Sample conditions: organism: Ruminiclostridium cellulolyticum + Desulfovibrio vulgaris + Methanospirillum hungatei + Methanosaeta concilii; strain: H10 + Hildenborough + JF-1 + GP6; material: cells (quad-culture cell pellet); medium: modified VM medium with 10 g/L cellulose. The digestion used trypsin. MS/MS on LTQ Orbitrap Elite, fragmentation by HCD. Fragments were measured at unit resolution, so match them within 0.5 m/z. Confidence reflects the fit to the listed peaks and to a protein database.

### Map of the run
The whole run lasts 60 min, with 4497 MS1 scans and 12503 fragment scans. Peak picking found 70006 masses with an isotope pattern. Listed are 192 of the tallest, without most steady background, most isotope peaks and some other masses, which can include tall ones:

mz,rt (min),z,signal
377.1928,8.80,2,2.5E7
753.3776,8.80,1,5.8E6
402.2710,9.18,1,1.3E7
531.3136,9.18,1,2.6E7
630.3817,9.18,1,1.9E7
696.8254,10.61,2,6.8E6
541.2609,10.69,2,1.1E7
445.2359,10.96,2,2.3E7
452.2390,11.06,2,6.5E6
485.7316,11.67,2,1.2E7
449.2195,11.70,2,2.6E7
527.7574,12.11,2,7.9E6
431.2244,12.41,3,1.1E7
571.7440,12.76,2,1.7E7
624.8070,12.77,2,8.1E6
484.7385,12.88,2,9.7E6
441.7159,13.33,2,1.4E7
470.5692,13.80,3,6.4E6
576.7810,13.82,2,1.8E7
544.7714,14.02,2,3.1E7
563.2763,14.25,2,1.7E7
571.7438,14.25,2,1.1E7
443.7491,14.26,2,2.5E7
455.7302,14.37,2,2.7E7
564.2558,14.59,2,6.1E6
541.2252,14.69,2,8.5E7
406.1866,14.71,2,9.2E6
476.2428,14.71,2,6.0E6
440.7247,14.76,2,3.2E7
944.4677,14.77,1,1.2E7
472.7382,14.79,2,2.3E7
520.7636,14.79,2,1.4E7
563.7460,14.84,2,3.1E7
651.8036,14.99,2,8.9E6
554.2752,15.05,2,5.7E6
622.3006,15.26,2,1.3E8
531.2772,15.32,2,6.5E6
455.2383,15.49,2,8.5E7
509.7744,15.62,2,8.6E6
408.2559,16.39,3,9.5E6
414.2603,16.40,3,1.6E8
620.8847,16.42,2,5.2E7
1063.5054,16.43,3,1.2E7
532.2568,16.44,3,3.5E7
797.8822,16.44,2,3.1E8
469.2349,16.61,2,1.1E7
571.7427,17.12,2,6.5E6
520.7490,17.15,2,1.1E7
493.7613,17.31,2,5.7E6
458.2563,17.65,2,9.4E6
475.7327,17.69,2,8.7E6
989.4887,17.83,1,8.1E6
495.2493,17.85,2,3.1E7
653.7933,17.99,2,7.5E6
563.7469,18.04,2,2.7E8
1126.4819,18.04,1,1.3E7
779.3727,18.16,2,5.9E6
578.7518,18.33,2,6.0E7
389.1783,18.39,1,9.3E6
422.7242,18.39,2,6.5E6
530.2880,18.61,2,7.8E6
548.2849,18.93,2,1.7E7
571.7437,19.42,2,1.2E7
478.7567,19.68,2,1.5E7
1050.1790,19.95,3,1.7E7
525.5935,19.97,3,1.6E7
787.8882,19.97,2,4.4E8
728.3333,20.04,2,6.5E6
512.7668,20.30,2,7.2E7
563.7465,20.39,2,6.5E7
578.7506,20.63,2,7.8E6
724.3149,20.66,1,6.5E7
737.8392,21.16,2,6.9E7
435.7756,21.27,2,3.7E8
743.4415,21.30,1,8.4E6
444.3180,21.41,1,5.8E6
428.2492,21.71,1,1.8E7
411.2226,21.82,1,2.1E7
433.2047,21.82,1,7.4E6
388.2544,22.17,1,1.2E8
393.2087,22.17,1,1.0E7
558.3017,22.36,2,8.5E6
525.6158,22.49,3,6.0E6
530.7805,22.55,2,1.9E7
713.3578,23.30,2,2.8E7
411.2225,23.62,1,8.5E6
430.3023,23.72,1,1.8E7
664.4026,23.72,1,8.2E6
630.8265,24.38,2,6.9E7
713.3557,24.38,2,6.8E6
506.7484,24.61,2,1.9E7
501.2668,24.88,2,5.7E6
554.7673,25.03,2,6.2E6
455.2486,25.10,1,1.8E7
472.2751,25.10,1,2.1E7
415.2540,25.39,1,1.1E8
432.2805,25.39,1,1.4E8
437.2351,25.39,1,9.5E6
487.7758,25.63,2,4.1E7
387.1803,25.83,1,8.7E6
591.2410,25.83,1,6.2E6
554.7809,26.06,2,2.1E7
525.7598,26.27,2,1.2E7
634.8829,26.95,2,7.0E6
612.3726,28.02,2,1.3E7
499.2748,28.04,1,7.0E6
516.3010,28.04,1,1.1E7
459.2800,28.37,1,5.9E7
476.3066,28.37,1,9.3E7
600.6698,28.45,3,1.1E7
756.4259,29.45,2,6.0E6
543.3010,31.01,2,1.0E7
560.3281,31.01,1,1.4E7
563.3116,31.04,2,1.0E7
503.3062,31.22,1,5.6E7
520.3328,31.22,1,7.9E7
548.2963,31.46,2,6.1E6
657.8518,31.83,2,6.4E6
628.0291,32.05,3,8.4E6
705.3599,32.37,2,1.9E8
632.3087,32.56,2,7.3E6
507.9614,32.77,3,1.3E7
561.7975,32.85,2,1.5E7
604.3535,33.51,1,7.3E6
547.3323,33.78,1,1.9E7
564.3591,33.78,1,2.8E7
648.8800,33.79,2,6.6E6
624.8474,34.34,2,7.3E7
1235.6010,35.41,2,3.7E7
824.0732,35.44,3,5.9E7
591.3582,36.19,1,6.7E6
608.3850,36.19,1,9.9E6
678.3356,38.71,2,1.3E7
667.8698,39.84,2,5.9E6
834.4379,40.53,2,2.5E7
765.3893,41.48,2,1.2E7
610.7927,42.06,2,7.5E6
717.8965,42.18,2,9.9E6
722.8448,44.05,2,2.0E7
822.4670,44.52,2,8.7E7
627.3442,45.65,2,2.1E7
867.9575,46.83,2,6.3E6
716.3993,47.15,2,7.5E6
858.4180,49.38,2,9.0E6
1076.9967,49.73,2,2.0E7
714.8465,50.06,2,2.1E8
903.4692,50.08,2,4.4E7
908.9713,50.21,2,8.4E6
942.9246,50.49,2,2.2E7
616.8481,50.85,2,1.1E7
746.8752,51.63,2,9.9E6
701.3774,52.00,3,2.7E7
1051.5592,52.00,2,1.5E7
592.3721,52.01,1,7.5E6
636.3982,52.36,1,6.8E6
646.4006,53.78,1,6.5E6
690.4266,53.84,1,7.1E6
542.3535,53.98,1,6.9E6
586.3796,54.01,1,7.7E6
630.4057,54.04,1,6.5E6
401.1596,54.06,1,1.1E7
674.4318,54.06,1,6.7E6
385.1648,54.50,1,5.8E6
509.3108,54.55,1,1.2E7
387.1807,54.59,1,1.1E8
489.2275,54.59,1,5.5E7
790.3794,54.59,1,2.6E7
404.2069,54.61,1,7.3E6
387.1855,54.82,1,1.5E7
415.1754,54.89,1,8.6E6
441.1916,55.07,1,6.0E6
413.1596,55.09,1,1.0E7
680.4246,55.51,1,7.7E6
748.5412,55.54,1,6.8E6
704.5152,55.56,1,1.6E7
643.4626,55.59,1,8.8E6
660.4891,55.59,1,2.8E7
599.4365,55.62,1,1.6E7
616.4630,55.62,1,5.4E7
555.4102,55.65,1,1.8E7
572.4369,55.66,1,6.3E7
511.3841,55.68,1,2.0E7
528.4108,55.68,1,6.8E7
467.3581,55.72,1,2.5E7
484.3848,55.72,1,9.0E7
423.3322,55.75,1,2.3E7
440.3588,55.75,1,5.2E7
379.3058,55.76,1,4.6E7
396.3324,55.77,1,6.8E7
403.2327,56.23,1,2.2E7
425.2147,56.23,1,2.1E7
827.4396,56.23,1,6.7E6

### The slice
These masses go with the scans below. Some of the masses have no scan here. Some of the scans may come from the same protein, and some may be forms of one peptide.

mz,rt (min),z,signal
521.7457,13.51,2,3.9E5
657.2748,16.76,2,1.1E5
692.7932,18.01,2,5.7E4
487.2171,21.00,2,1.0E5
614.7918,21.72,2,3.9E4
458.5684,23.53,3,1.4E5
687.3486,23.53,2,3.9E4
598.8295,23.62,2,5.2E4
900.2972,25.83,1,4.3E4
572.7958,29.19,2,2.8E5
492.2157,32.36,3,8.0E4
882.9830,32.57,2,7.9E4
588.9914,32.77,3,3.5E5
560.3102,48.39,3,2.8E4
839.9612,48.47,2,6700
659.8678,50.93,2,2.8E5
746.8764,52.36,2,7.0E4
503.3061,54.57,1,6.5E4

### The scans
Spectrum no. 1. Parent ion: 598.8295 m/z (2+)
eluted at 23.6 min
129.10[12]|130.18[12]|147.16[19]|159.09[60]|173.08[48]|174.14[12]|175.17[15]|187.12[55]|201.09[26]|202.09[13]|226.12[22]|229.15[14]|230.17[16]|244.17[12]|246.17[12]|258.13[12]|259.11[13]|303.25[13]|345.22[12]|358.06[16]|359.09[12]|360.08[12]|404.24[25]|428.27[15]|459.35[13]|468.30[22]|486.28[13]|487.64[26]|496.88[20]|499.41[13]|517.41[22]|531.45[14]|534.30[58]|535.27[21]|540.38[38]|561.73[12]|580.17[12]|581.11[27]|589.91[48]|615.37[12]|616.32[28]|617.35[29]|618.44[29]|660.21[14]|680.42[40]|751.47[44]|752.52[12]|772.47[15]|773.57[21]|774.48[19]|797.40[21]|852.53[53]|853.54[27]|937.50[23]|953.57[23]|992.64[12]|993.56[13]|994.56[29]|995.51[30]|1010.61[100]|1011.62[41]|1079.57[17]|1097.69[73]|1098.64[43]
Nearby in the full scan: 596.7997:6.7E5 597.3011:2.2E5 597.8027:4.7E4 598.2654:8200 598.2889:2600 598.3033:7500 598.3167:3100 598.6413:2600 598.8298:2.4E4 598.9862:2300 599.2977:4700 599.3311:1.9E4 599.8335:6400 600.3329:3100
Peak labels: 147.16 -> y1, 246.17 -> y2, 303.25 -> y3, 404.24 -> y4, 517.41 -> y5, 680.42 -> y6, 751.47 -> y7, 852.53 -> y8, 953.57 -> y9, 1010.61 -> y10, 1097.69 -> y11, 187.12 -> b2, 244.17 -> b3, 345.22 -> b4, 129.10 -> y1-H2O, 229.15 -> y2-NH3, 993.56 -> y10-NH3, 1079.57 -> y11-H2O, 226.12 -> b3-H2O, 428.27 -> b5-H2O, 159.09 -> a2, 589.91 -> p-H2O++, 752.52 -> y7 isotope, 853.54 -> y8 isotope, 1011.62 -> y10 isotope, 1098.64 -> y11 isotope
Leading candidate: VSGTTAYLTGVK, 99%
Protein: Ig domain protein group 2 domain protein (Ccel_2358, B8I5F6)

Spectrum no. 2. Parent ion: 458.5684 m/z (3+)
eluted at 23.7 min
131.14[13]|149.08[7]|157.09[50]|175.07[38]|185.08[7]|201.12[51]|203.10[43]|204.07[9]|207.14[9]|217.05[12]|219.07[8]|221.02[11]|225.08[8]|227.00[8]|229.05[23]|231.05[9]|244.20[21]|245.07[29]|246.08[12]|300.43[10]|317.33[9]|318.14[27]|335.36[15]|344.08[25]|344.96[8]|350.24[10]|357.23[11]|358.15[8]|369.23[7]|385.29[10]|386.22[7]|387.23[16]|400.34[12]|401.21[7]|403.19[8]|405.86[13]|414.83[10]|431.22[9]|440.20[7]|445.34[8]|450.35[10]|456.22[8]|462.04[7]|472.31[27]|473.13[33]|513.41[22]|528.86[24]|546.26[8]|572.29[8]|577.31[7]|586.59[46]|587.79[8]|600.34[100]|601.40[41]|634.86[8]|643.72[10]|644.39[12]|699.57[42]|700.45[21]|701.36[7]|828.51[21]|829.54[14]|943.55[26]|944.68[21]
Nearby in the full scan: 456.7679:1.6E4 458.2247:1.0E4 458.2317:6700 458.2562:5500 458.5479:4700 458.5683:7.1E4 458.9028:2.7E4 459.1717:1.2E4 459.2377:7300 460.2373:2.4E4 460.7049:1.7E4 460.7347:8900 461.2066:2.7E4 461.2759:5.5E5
Peak labels: 244.20 -> y2, 400.34 -> y3, 513.41 -> y4, 600.34 -> y5, 699.57 -> y6, 350.24 -> y6++, 828.51 -> y7, 414.83 -> y7++, 943.55 -> y8, 472.31 -> y8++, 528.86 -> y9++, 586.59 -> y10++, 643.72 -> y11++, 203.10 -> b2, 318.14 -> b3, 431.22 -> b4, 546.26 -> b5, 577.31 -> y10-H2O++, 634.86 -> y11-H2O++, 185.08 -> b2-H2O, 175.07 -> a2, 403.19 -> a4, 601.40 -> y5 isotope, 700.45 -> y6 isotope, 829.54 -> y7 isotope
Leading candidate: SDDLDEVSLRPK, 99%
Protein: Holliday junction branch migration complex subunit RuvB (ruvB, B8I1A4)

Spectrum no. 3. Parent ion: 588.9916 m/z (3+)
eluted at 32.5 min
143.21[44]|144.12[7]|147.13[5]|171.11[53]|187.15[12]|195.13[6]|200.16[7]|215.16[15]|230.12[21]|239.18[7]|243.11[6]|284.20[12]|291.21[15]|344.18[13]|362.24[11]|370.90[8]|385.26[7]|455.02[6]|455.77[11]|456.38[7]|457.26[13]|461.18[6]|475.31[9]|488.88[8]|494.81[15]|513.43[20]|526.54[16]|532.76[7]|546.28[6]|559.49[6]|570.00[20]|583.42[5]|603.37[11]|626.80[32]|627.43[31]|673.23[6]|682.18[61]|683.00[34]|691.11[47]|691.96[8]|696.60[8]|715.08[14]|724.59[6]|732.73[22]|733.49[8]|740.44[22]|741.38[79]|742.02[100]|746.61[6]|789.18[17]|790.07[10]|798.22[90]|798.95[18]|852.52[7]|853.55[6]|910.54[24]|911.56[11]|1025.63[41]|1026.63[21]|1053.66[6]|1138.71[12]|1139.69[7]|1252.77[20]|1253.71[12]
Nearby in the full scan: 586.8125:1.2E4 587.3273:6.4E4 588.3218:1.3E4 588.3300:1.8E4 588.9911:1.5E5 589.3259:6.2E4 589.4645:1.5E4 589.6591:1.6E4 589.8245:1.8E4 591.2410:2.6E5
Peak labels: 147.13 -> y1, 291.21 -> y3, 362.24 -> y4, 475.31 -> y5, 603.37 -> y6, 910.54 -> y9, 455.77 -> y9++, 1138.71 -> y11, 570.00 -> y11++, 1252.77 -> y12, 626.80 -> y12++, 691.11 -> y13++, 741.38 -> y14++, 494.81 -> y14+++, 798.22 -> y15++, 171.11 -> b2, 284.20 -> b3, 385.26 -> b4, 627.43 -> b6, 344.18 -> y4-H2O, 789.18 -> y15-H2O++, 143.21 -> a2, 740.44 -> y7 or b7, 1025.63 -> y10 or b10, 911.56 -> y9 isotope, 1139.69 -> y11 isotope, 1253.71 -> y12 isotope
Leading candidate: AVITQNIDGLHQLAGSK, 99%
Protein: NAD-dependent protein deacetylase (cobB, B8I377)

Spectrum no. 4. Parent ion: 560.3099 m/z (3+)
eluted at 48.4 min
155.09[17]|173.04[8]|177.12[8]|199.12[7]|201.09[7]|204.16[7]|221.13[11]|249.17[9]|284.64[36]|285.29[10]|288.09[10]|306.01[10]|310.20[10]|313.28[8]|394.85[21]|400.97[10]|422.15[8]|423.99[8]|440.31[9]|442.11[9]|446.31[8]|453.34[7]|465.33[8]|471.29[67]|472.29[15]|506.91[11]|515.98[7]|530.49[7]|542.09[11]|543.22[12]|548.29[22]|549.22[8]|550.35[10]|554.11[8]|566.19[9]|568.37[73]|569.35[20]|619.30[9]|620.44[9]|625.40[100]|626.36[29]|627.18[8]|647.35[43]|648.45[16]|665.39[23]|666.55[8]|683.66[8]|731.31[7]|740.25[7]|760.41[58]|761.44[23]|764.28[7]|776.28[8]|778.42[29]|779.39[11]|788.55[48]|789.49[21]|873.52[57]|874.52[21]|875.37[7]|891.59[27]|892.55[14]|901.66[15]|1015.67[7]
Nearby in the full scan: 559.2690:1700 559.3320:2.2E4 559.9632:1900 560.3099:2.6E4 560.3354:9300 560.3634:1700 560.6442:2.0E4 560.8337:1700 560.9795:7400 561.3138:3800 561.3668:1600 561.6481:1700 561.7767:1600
Peak labels: 204.16 -> y2, 471.29 -> y5, 568.37 -> y6, 284.64 -> y6++, 625.40 -> y7, 313.28 -> y7++, 788.55 -> y8, 394.85 -> y8++, 901.66 -> y9, 683.66 -> y13++, 740.25 -> y14++, 201.09 -> b2, 566.19 -> b5, 665.39 -> b6, 778.42 -> b7, 891.59 -> b8, 446.31 -> b8++, 453.34 -> y5-H2O, 550.35 -> y6-H2O, 548.29 -> b5-H2O, 647.35 -> b6-H2O, 760.41 -> b7-H2O, 873.52 -> b8-H2O, 173.04 -> a2, 472.29 -> y5 isotope, 549.22 -> b5-H2O isotope, 569.35 -> y6 isotope, 626.36 -> y7 isotope, 648.45 -> b6-H2O isotope, 666.55 -> b6 isotope, 761.44 -> b7-H2O isotope, 779.39 -> b7 isotope, 789.49 -> y8 isotope, 874.52 -> b8-H2O isotope, 892.55 -> b8 isotope
Leading candidate: EALDHVLLYGPPGLGK, 99%
Protein: Holliday junction branch migration complex subunit RuvB (ruvB, B8I1A4)

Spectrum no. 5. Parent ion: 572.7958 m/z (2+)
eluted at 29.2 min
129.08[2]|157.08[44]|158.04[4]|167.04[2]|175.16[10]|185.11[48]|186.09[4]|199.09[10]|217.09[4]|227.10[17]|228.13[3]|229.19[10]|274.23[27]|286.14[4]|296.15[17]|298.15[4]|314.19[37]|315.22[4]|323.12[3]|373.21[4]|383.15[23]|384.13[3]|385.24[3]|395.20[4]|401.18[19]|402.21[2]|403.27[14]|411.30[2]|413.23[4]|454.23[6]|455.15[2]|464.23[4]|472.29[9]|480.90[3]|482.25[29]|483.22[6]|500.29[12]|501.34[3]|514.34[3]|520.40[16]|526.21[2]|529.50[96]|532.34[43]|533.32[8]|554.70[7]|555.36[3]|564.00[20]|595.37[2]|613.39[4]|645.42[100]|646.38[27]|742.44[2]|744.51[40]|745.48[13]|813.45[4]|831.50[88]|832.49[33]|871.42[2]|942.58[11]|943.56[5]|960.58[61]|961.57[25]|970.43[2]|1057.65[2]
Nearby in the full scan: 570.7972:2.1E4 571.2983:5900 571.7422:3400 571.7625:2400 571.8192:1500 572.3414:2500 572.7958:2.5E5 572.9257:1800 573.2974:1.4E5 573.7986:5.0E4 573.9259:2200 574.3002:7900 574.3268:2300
Peak labels: 175.16 -> y1, 274.23 -> y2, 403.27 -> y3, 532.34 -> y4, 645.42 -> y5, 744.51 -> y6, 831.50 -> y7, 960.58 -> y8, 480.90 -> y8++, 1057.65 -> y9, 529.50 -> y9++, 185.11 -> b2, 314.19 -> b3, 401.18 -> b4, 500.29 -> b5, 613.39 -> b6, 742.44 -> b7, 871.42 -> b8, 970.43 -> b9, 514.34 -> y4-H2O, 813.45 -> y7-H2O, 942.58 -> y8-H2O, 520.40 -> y9-H2O++, 167.04 -> b2-H2O, 296.15 -> b3-H2O, 383.15 -> b4-H2O, 482.25 -> b5-H2O, 595.37 -> b6-H2O, 157.08 -> a2, 286.14 -> a3, 373.21 -> a4, 564.00 -> p-H2O++, 384.13 -> b4-H2O isotope, 402.21 -> b4 isotope, 483.22 -> b5-H2O isotope, 501.34 -> b5 isotope, 533.32 -> y4 isotope, 646.38 -> y5 isotope, 745.48 -> y6 isotope, 832.49 -> y7 isotope, 961.57 -> y8 isotope
Leading candidate: SPESVIEEVR, 99%
Protein: Radical SAM domain protein (Ccel_2351, B8I5E9)

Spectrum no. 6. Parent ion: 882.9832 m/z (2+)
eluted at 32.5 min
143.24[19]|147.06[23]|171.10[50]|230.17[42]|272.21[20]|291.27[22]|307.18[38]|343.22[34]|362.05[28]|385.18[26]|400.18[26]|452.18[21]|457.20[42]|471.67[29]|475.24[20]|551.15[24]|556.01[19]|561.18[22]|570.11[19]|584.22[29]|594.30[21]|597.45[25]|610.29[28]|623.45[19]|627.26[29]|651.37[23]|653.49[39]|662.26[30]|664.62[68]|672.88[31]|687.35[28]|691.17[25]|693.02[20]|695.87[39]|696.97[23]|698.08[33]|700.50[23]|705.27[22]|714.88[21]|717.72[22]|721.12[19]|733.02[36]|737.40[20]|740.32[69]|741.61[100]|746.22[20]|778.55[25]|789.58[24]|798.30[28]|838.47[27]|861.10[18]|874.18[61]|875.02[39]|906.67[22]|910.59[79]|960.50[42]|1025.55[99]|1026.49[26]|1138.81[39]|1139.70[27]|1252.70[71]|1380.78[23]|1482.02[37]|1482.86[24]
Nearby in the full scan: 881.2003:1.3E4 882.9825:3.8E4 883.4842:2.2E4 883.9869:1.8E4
Same neutral mass as scan 3, in a different charge state and at about the same time. Shared peaks include that scan's y5, y9, y11, y11++, y12, y13++, y14++ and y15++.
Peak labels: 147.06 -> y1, 291.27 -> y3, 362.05 -> y4, 475.24 -> y5, 910.59 -> y9, 1025.55 -> y10, 1138.81 -> y11, 570.11 -> y11++, 1252.70 -> y12, 1380.78 -> y13, 691.17 -> y13++, 1482.02 -> y14, 741.61 -> y14++, 798.30 -> y15++, 171.10 -> b2, 385.18 -> b4, 627.26 -> b6, 610.29 -> b6-NH3, 143.24 -> a2, 740.32 -> y7 or b7, 838.47 -> b8-NH3 or y16-H2O++, 874.18 -> p-H2O++, 1026.49 -> y10 isotope, 1139.70 -> y11 isotope, 1482.86 -> y14 isotope
Leading candidate: AVITQNIDGLHQLAGSK, 99%
Protein: NAD-dependent protein deacetylase (cobB, B8I377)

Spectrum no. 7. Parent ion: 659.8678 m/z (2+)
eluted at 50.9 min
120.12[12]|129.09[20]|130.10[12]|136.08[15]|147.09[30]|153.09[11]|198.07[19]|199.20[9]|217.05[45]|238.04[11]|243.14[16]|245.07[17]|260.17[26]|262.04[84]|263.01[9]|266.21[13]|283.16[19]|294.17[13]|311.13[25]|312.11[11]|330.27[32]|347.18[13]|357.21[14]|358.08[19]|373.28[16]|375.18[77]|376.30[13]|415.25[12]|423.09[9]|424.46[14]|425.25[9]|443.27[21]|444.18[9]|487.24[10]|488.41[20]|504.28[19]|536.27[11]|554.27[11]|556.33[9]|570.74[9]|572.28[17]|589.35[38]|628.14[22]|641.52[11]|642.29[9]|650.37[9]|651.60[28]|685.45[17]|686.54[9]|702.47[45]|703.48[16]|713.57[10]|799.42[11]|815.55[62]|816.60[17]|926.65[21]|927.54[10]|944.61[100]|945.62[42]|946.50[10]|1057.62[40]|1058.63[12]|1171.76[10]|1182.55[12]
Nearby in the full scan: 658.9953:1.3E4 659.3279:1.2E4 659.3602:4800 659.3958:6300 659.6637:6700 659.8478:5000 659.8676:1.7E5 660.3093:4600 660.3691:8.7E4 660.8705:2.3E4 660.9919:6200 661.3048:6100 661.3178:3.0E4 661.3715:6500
Peak labels: 147.09 -> y1, 260.17 -> y2, 373.28 -> y3, 488.41 -> y4, 589.35 -> y5, 702.47 -> y6, 815.55 -> y7, 944.61 -> y8, 1057.62 -> y9, 1171.76 -> y10, 262.04 -> b2, 375.18 -> b3, 504.28 -> b4, 129.09 -> y1-H2O, 243.14 -> y2-NH3, 685.45 -> y6-NH3, 245.07 -> b2-NH3, 357.21 -> b3-H2O, 358.08 -> b3-NH3, 487.24 -> b4-NH3, 120.12 -> a1, 347.18 -> a3, 376.30 -> b3 isotope, 686.54 -> y6-NH3 isotope, 703.48 -> y6 isotope, 816.60 -> y7 isotope, 945.62 -> y8 isotope, 1058.63 -> y9 isotope
Leading candidate: M[Oxidation]NIELLTDILK, 99%
Protein: NAD-dependent protein deacetylase (cobB, B8I377)

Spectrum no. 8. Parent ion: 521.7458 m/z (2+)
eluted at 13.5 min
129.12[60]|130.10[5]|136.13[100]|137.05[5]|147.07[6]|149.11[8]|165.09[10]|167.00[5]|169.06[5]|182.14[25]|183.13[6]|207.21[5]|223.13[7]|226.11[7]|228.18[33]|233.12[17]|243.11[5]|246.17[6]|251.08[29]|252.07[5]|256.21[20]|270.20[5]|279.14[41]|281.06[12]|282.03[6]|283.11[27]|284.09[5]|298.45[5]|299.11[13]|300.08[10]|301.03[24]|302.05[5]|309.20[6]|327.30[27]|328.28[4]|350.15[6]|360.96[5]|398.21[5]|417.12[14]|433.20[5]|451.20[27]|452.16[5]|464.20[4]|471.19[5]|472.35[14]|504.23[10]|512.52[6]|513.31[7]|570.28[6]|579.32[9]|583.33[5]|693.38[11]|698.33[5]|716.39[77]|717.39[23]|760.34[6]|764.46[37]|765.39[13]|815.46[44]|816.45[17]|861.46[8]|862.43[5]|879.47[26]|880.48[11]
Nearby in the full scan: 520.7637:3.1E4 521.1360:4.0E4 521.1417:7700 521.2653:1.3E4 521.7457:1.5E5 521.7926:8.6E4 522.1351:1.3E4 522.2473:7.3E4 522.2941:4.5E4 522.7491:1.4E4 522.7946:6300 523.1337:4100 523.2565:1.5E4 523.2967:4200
Peak labels: 182.14 -> y1, 283.11 -> y2, 451.20 -> y4, 579.32 -> y5, 693.38 -> y6, 764.46 -> y7, 879.47 -> y8, 279.14 -> b2, 350.15 -> b3, 464.20 -> b4, 760.34 -> b7, 165.09 -> y1-NH3, 433.20 -> y4-H2O, 251.08 -> a2, 452.16 -> y4 isotope, 765.39 -> y7 isotope, 880.48 -> y8 isotope
Leading candidate: YDANKPATY, 99%
Protein: Endoglucanase F (celCCF, P37698)

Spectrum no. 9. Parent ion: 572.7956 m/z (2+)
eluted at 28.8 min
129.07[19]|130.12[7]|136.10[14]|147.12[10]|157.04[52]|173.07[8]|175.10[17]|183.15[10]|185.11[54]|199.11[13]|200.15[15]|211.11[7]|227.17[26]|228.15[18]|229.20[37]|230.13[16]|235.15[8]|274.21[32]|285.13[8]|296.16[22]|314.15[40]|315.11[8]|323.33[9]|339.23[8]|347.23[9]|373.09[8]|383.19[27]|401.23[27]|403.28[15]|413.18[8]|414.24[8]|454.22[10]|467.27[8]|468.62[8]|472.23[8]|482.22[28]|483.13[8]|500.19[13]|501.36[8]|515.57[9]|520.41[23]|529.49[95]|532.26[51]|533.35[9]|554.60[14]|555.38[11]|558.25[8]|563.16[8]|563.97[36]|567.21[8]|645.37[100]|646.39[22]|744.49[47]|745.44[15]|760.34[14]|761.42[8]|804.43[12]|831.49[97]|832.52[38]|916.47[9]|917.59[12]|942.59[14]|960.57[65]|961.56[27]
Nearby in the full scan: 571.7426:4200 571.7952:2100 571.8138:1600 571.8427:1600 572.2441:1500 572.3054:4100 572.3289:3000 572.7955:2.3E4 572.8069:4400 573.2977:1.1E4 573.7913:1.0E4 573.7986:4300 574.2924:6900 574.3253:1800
Same precursor as scan 5 and at about the same time. Shared peaks include scan 5's y2, y3, y4, y5, y6, y7, y8 and y9++.
Peak labels: 175.10 -> y1, 274.21 -> y2, 403.28 -> y3, 532.26 -> y4, 645.37 -> y5, 323.33 -> y5++, 744.49 -> y6, 831.49 -> y7, 960.57 -> y8, 529.49 -> y9++, 185.11 -> b2, 314.15 -> b3, 401.23 -> b4, 500.19 -> b5, 296.16 -> b3-H2O, 383.19 -> b4-H2O, 482.22 -> b5-H2O, 157.04 -> a2 or y1-H2O, 563.97 -> p-H2O++, 483.13 -> b5-H2O isotope, 533.35 -> y4 isotope, 646.39 -> y5 isotope, 745.44 -> y6 isotope, 832.52 -> y7 isotope, 961.56 -> y8 isotope
Leading candidate: SPESVIEEVR, 99%
Protein: Radical SAM domain protein (Ccel_2351, B8I5E9)

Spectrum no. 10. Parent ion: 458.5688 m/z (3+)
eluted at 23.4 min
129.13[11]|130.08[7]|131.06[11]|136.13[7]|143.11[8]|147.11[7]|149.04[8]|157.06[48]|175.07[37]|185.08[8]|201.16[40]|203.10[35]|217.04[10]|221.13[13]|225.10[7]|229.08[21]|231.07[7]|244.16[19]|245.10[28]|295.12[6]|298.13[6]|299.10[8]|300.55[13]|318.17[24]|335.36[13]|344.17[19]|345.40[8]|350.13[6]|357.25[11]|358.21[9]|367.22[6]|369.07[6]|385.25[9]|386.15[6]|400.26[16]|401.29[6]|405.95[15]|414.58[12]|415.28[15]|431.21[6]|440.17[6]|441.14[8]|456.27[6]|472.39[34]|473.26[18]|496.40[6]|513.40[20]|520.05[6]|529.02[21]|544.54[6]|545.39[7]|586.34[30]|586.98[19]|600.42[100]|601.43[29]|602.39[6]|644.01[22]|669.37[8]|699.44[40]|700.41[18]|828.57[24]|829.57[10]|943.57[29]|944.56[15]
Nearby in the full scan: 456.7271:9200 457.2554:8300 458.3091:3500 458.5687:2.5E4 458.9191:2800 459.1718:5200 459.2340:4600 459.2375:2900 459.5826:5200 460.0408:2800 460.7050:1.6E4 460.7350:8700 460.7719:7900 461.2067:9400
The same precursor as scan 2 and at about the same time. The peaks in common include scan 2's y6, y6++, y7, y8, y8++, y9++, y10++ and y11++.
Peak labels: 147.11 -> y1, 244.16 -> y2, 400.26 -> y3, 513.40 -> y4, 600.42 -> y5, 699.44 -> y6, 350.13 -> y6++, 828.57 -> y7, 943.57 -> y8, 472.39 -> y8++, 529.02 -> y9++, 586.34 -> y10++, 644.01 -> y11++, 203.10 -> b2, 318.17 -> b3, 431.21 -> b4, 129.13 -> y1-H2O, 496.40 -> y4-NH3, 405.95 -> y7-H2O++, 185.08 -> b2-H2O, 175.07 -> a2, 601.43 -> y5 isotope, 700.41 -> y6 isotope, 829.57 -> y7 isotope, 944.56 -> y8 isotope
Leading candidate: SDDLDEVSLRPK, 99%
Protein: Holliday junction branch migration complex subunit RuvB (ruvB, B8I1A4)

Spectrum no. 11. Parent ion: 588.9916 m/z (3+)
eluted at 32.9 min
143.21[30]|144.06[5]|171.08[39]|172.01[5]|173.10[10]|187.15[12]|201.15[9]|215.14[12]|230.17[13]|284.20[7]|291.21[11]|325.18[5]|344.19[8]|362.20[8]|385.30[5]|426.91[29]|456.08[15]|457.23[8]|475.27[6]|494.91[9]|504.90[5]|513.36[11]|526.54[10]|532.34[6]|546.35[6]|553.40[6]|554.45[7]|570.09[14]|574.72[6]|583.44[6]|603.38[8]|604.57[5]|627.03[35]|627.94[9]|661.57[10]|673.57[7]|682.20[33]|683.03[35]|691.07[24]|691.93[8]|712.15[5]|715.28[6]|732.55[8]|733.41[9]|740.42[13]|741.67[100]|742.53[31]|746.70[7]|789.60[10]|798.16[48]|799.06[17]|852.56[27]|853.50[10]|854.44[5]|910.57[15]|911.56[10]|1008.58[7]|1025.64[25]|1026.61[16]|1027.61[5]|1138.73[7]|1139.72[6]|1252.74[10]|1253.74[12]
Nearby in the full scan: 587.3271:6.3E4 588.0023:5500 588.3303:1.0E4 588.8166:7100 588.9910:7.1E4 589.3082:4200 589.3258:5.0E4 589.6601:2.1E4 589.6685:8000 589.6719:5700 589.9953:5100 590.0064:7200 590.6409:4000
Same precursor as scan 3 and at about the same time. The peaks in common include that scan's y11, y11++, y12, y12++, y13++, y14++, y14+++ and y15++.
Peak labels: 291.21 -> y3, 362.20 -> y4, 475.27 -> y5, 603.38 -> y6, 740.42 -> y7, 910.57 -> y9, 456.08 -> y9++, 1138.73 -> y11, 570.09 -> y11++, 1252.74 -> y12, 627.03 -> y12++, 691.07 -> y13++, 741.67 -> y14++, 494.91 -> y14+++, 798.16 -> y15++, 532.34 -> y15+++, 171.08 -> b2, 284.20 -> b3, 385.30 -> b4, 344.19 -> y4-H2O, 732.55 -> y14-H2O++, 143.21 -> a2, 1025.64 -> b10 or y10, 911.56 -> y9 isotope, 1139.72 -> y11 isotope
Leading candidate: AVITQNIDGLHQLAGSK, 99%
Protein: NAD-dependent protein deacetylase (cobB, B8I377)

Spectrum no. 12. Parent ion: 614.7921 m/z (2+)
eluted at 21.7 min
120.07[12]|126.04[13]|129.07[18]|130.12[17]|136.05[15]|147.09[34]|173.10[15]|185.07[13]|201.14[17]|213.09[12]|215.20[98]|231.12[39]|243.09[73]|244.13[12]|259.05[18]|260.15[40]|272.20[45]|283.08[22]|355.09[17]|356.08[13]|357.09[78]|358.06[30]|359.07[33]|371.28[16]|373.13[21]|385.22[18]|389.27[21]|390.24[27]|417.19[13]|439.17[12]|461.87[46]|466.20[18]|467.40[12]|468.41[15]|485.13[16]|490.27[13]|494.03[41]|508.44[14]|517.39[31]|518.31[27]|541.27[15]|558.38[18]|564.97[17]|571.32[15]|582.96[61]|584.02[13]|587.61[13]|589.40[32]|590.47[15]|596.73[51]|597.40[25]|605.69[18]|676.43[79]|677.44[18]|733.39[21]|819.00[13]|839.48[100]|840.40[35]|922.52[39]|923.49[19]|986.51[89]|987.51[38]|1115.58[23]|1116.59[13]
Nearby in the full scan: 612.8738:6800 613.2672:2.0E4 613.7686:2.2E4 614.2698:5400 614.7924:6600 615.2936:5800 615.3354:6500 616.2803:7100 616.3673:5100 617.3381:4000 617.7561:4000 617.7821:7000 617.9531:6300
Peak labels: 147.09 -> y1, 260.15 -> y2, 389.27 -> y3, 518.31 -> y4, 589.40 -> y5, 676.43 -> y6, 839.48 -> y7, 986.51 -> y8, 494.03 -> y8++, 1115.58 -> y9, 558.38 -> y9++, 243.09 -> b2, 390.24 -> b3, 129.07 -> y1-H2O, 371.28 -> y3-H2O, 571.32 -> y5-H2O, 215.20 -> a2, 136.05 -> imm Y, 590.47 -> y5 isotope, 677.44 -> y6 isotope, 987.51 -> y8 isotope, 1116.59 -> y9 isotope
Leading candidate: LEM[Oxidation]YSAEELK, 99%
Protein: Holliday junction branch migration complex subunit RuvB (ruvB, B8I1A4)

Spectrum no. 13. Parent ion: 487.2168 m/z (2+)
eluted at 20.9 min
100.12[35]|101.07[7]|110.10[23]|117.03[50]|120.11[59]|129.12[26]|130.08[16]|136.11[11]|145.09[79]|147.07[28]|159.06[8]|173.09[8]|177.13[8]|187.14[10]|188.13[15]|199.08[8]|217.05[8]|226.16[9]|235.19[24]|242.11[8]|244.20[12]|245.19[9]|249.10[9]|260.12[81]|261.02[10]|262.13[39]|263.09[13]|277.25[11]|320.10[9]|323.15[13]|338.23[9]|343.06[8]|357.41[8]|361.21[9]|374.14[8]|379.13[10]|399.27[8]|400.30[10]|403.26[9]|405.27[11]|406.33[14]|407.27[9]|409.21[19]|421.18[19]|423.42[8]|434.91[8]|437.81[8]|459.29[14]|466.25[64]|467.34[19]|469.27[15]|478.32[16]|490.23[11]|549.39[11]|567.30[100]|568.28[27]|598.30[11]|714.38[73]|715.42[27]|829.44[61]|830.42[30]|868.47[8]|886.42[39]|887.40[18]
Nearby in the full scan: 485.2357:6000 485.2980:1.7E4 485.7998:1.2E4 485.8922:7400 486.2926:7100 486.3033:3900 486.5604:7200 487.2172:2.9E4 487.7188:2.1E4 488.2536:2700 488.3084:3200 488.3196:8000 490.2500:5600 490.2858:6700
Peak labels: 147.07 -> y1, 262.13 -> y2, 409.21 -> y3, 466.25 -> y4, 567.30 -> y5, 714.38 -> y6, 829.44 -> y7, 886.42 -> y8, 145.09 -> b2, 260.12 -> b3, 129.12 -> y1-H2O, 244.20 -> y2-H2O, 242.11 -> b3-H2O, 490.23 -> b5-H2O, 117.03 -> a2, 478.32 -> p-H2O++, 120.11 -> imm F, 467.34 -> y4 isotope, 568.28 -> y5 isotope, 715.42 -> y6 isotope, 830.42 -> y7 isotope, 887.40 -> y8 isotope
Leading candidate: SGDFTGFDK, 99%
Protein: Endoglucanase F (celCCF, P37698)

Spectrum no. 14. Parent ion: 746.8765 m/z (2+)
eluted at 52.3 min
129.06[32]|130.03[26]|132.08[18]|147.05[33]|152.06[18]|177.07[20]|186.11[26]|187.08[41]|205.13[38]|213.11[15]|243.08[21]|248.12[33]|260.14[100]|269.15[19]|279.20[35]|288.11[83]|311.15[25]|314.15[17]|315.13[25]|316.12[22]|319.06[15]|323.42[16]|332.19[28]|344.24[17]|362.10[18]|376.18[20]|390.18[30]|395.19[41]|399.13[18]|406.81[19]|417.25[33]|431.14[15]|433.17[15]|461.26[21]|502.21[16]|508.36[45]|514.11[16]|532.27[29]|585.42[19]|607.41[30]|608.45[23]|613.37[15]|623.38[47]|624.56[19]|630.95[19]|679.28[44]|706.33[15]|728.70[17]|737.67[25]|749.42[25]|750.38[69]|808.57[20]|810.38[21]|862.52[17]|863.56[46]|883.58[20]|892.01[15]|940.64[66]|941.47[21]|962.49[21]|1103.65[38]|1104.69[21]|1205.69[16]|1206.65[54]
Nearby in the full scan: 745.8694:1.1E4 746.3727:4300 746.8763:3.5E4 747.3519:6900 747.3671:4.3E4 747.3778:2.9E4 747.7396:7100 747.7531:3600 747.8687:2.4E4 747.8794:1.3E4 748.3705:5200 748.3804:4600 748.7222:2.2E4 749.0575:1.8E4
Peak labels: 147.05 -> y1, 248.12 -> y2, 395.19 -> y3, 508.36 -> y4, 623.38 -> y5, 883.58 -> y7, 940.64 -> y8, 1103.65 -> y9, 205.13 -> b2, 390.18 -> b4, 129.06 -> y1-H2O, 187.08 -> b2-H2O, 177.07 -> a2, 624.56 -> y5 isotope, 941.47 -> y8 isotope, 1104.69 -> y9 isotope
Leading candidate: FGGQYGFLDLFTK, 99%
Protein: Endoglucanase F (celCCF, P37698)

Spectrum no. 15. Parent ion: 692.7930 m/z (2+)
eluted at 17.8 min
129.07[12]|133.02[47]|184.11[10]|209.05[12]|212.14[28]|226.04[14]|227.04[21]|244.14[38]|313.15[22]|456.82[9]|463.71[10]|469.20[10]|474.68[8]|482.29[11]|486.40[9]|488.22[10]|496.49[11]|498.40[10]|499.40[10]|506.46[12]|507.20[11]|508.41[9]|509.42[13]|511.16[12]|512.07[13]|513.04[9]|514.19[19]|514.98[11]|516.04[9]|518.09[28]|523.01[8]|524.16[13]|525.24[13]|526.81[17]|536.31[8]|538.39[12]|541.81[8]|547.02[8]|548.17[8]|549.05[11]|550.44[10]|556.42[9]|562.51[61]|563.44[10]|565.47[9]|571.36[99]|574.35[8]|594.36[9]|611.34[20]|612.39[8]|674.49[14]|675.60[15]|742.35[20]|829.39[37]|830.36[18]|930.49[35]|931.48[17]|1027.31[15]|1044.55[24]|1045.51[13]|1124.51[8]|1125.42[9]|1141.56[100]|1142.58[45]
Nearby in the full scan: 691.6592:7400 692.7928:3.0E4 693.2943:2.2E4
Peak labels: 524.16 -> y4, 611.34 -> y5, 742.35 -> y6, 829.39 -> y7, 930.49 -> y8, 1044.55 -> y9, 523.01 -> y9++, 1141.56 -> y10, 571.36 -> y10++, 244.14 -> b2, 556.42 -> b5, 1124.51 -> y10-NH3, 562.51 -> y10-H2O++, 226.04 -> b2-H2O, 227.04 -> b2-NH3, 313.15 -> a3, 612.39 -> y5 isotope, 830.36 -> y7 isotope, 931.48 -> y8 isotope, 1045.51 -> y9 isotope, 1142.58 -> y10 isotope
Leading candidate: DQPNTSMSRYDA, 99%
Protein: Endoglucanase F (celCCF, P37698)

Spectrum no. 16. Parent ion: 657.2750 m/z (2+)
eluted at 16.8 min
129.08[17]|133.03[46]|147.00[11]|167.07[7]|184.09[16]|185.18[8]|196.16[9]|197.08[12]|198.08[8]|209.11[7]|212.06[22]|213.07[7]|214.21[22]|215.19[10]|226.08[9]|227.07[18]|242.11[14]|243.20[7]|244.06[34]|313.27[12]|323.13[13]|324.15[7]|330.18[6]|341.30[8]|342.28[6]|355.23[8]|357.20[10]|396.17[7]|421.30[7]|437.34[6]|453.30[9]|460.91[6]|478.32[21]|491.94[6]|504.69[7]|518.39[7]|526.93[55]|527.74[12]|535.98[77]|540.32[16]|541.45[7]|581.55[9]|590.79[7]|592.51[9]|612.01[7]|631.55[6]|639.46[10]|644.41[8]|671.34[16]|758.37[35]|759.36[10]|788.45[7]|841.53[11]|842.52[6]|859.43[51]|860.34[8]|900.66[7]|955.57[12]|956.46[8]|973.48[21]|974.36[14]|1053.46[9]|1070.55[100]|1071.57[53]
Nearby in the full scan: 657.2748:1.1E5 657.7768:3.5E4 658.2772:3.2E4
Compared with scan 15, the neutral mass is about 71.04 Da lighter. Shared peaks include that scan's b2. Moved by the same mass: scan 15's y4 to 453.30 (y3 here), y5 to 540.32 (y4 here), y6 to 671.34 (y5 here), y7 to 758.37 (y6 here), y8 to 859.43 (y7 here).
Peak labels: 453.30 -> y3, 540.32 -> y4, 671.34 -> y5, 758.37 -> y6, 859.43 -> y7, 973.48 -> y8, 1070.55 -> y9, 535.98 -> y9++, 244.06 -> b2, 341.30 -> b3, 421.30 -> y7-H2O++, 1053.46 -> y9-NH3, 526.93 -> y9-H2O++, 226.08 -> b2-H2O, 227.07 -> b2-NH3, 323.13 -> b3-H2O, 437.34 -> b4-H2O, 313.27 -> a3, 541.45 -> y4 isotope, 759.36 -> y6 isotope, 860.34 -> y7 isotope, 974.36 -> y8 isotope, 1071.57 -> y9 isotope
Leading candidate: DQPNTSMSRYD, 99%
Protein: Endoglucanase F (celCCF, P37698)

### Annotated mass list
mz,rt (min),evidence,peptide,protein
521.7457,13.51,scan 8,YDANKPATY,celCCF
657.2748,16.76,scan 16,DQPNTSMSRYD,celCCF
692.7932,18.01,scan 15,DQPNTSMSRYDA,celCCF
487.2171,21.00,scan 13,SGDFTGFDK,celCCF
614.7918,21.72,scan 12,LEM[Oxidation]YSAEELK,ruvB
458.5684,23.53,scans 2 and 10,SDDLDEVSLRPK,ruvB
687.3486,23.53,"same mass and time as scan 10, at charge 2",SDDLDEVSLRPK,ruvB
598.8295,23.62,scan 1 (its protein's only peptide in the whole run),VSGTTAYLTGVK,Ig domain protein group 2 domain protein (B8I5F6) (rests on one peptide)
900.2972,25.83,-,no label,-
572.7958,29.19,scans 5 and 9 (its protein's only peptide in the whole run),SPESVIEEVR,Radical SAM domain protein (B8I5E9) (rests on one peptide)
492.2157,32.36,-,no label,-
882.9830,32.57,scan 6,AVITQNIDGLHQLAGSK,cobB
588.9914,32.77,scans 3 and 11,AVITQNIDGLHQLAGSK,cobB
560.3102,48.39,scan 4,EALDHVLLYGPPGLGK,ruvB
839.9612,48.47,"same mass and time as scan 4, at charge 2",EALDHVLLYGPPGLGK,ruvB
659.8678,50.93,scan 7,M[Oxidation]NIELLTDILK,cobB
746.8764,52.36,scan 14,FGGQYGFLDLFTK,celCCF
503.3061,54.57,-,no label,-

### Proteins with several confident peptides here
- Scans 2, 4, 10 and 12: 3 peptides of Holliday junction branch migration complex subunit RuvB (ruvB, B8I1A4). These scans cover residues 16-27, 54-69 and 182-191 of its 335 residues.
- Scans 3, 6, 7 and 11: 2 peptides of NAD-dependent protein deacetylase (cobB, B8I377). These scans cover residues 1-11 and 99-115 of its 244 residues.
- Scans 8, 13, 14, 15 and 16: 5 peptides of Endoglucanase F (celCCF, P37698). These scans cover residues 100-108, 123-140 and 231-243 of its 722 residues.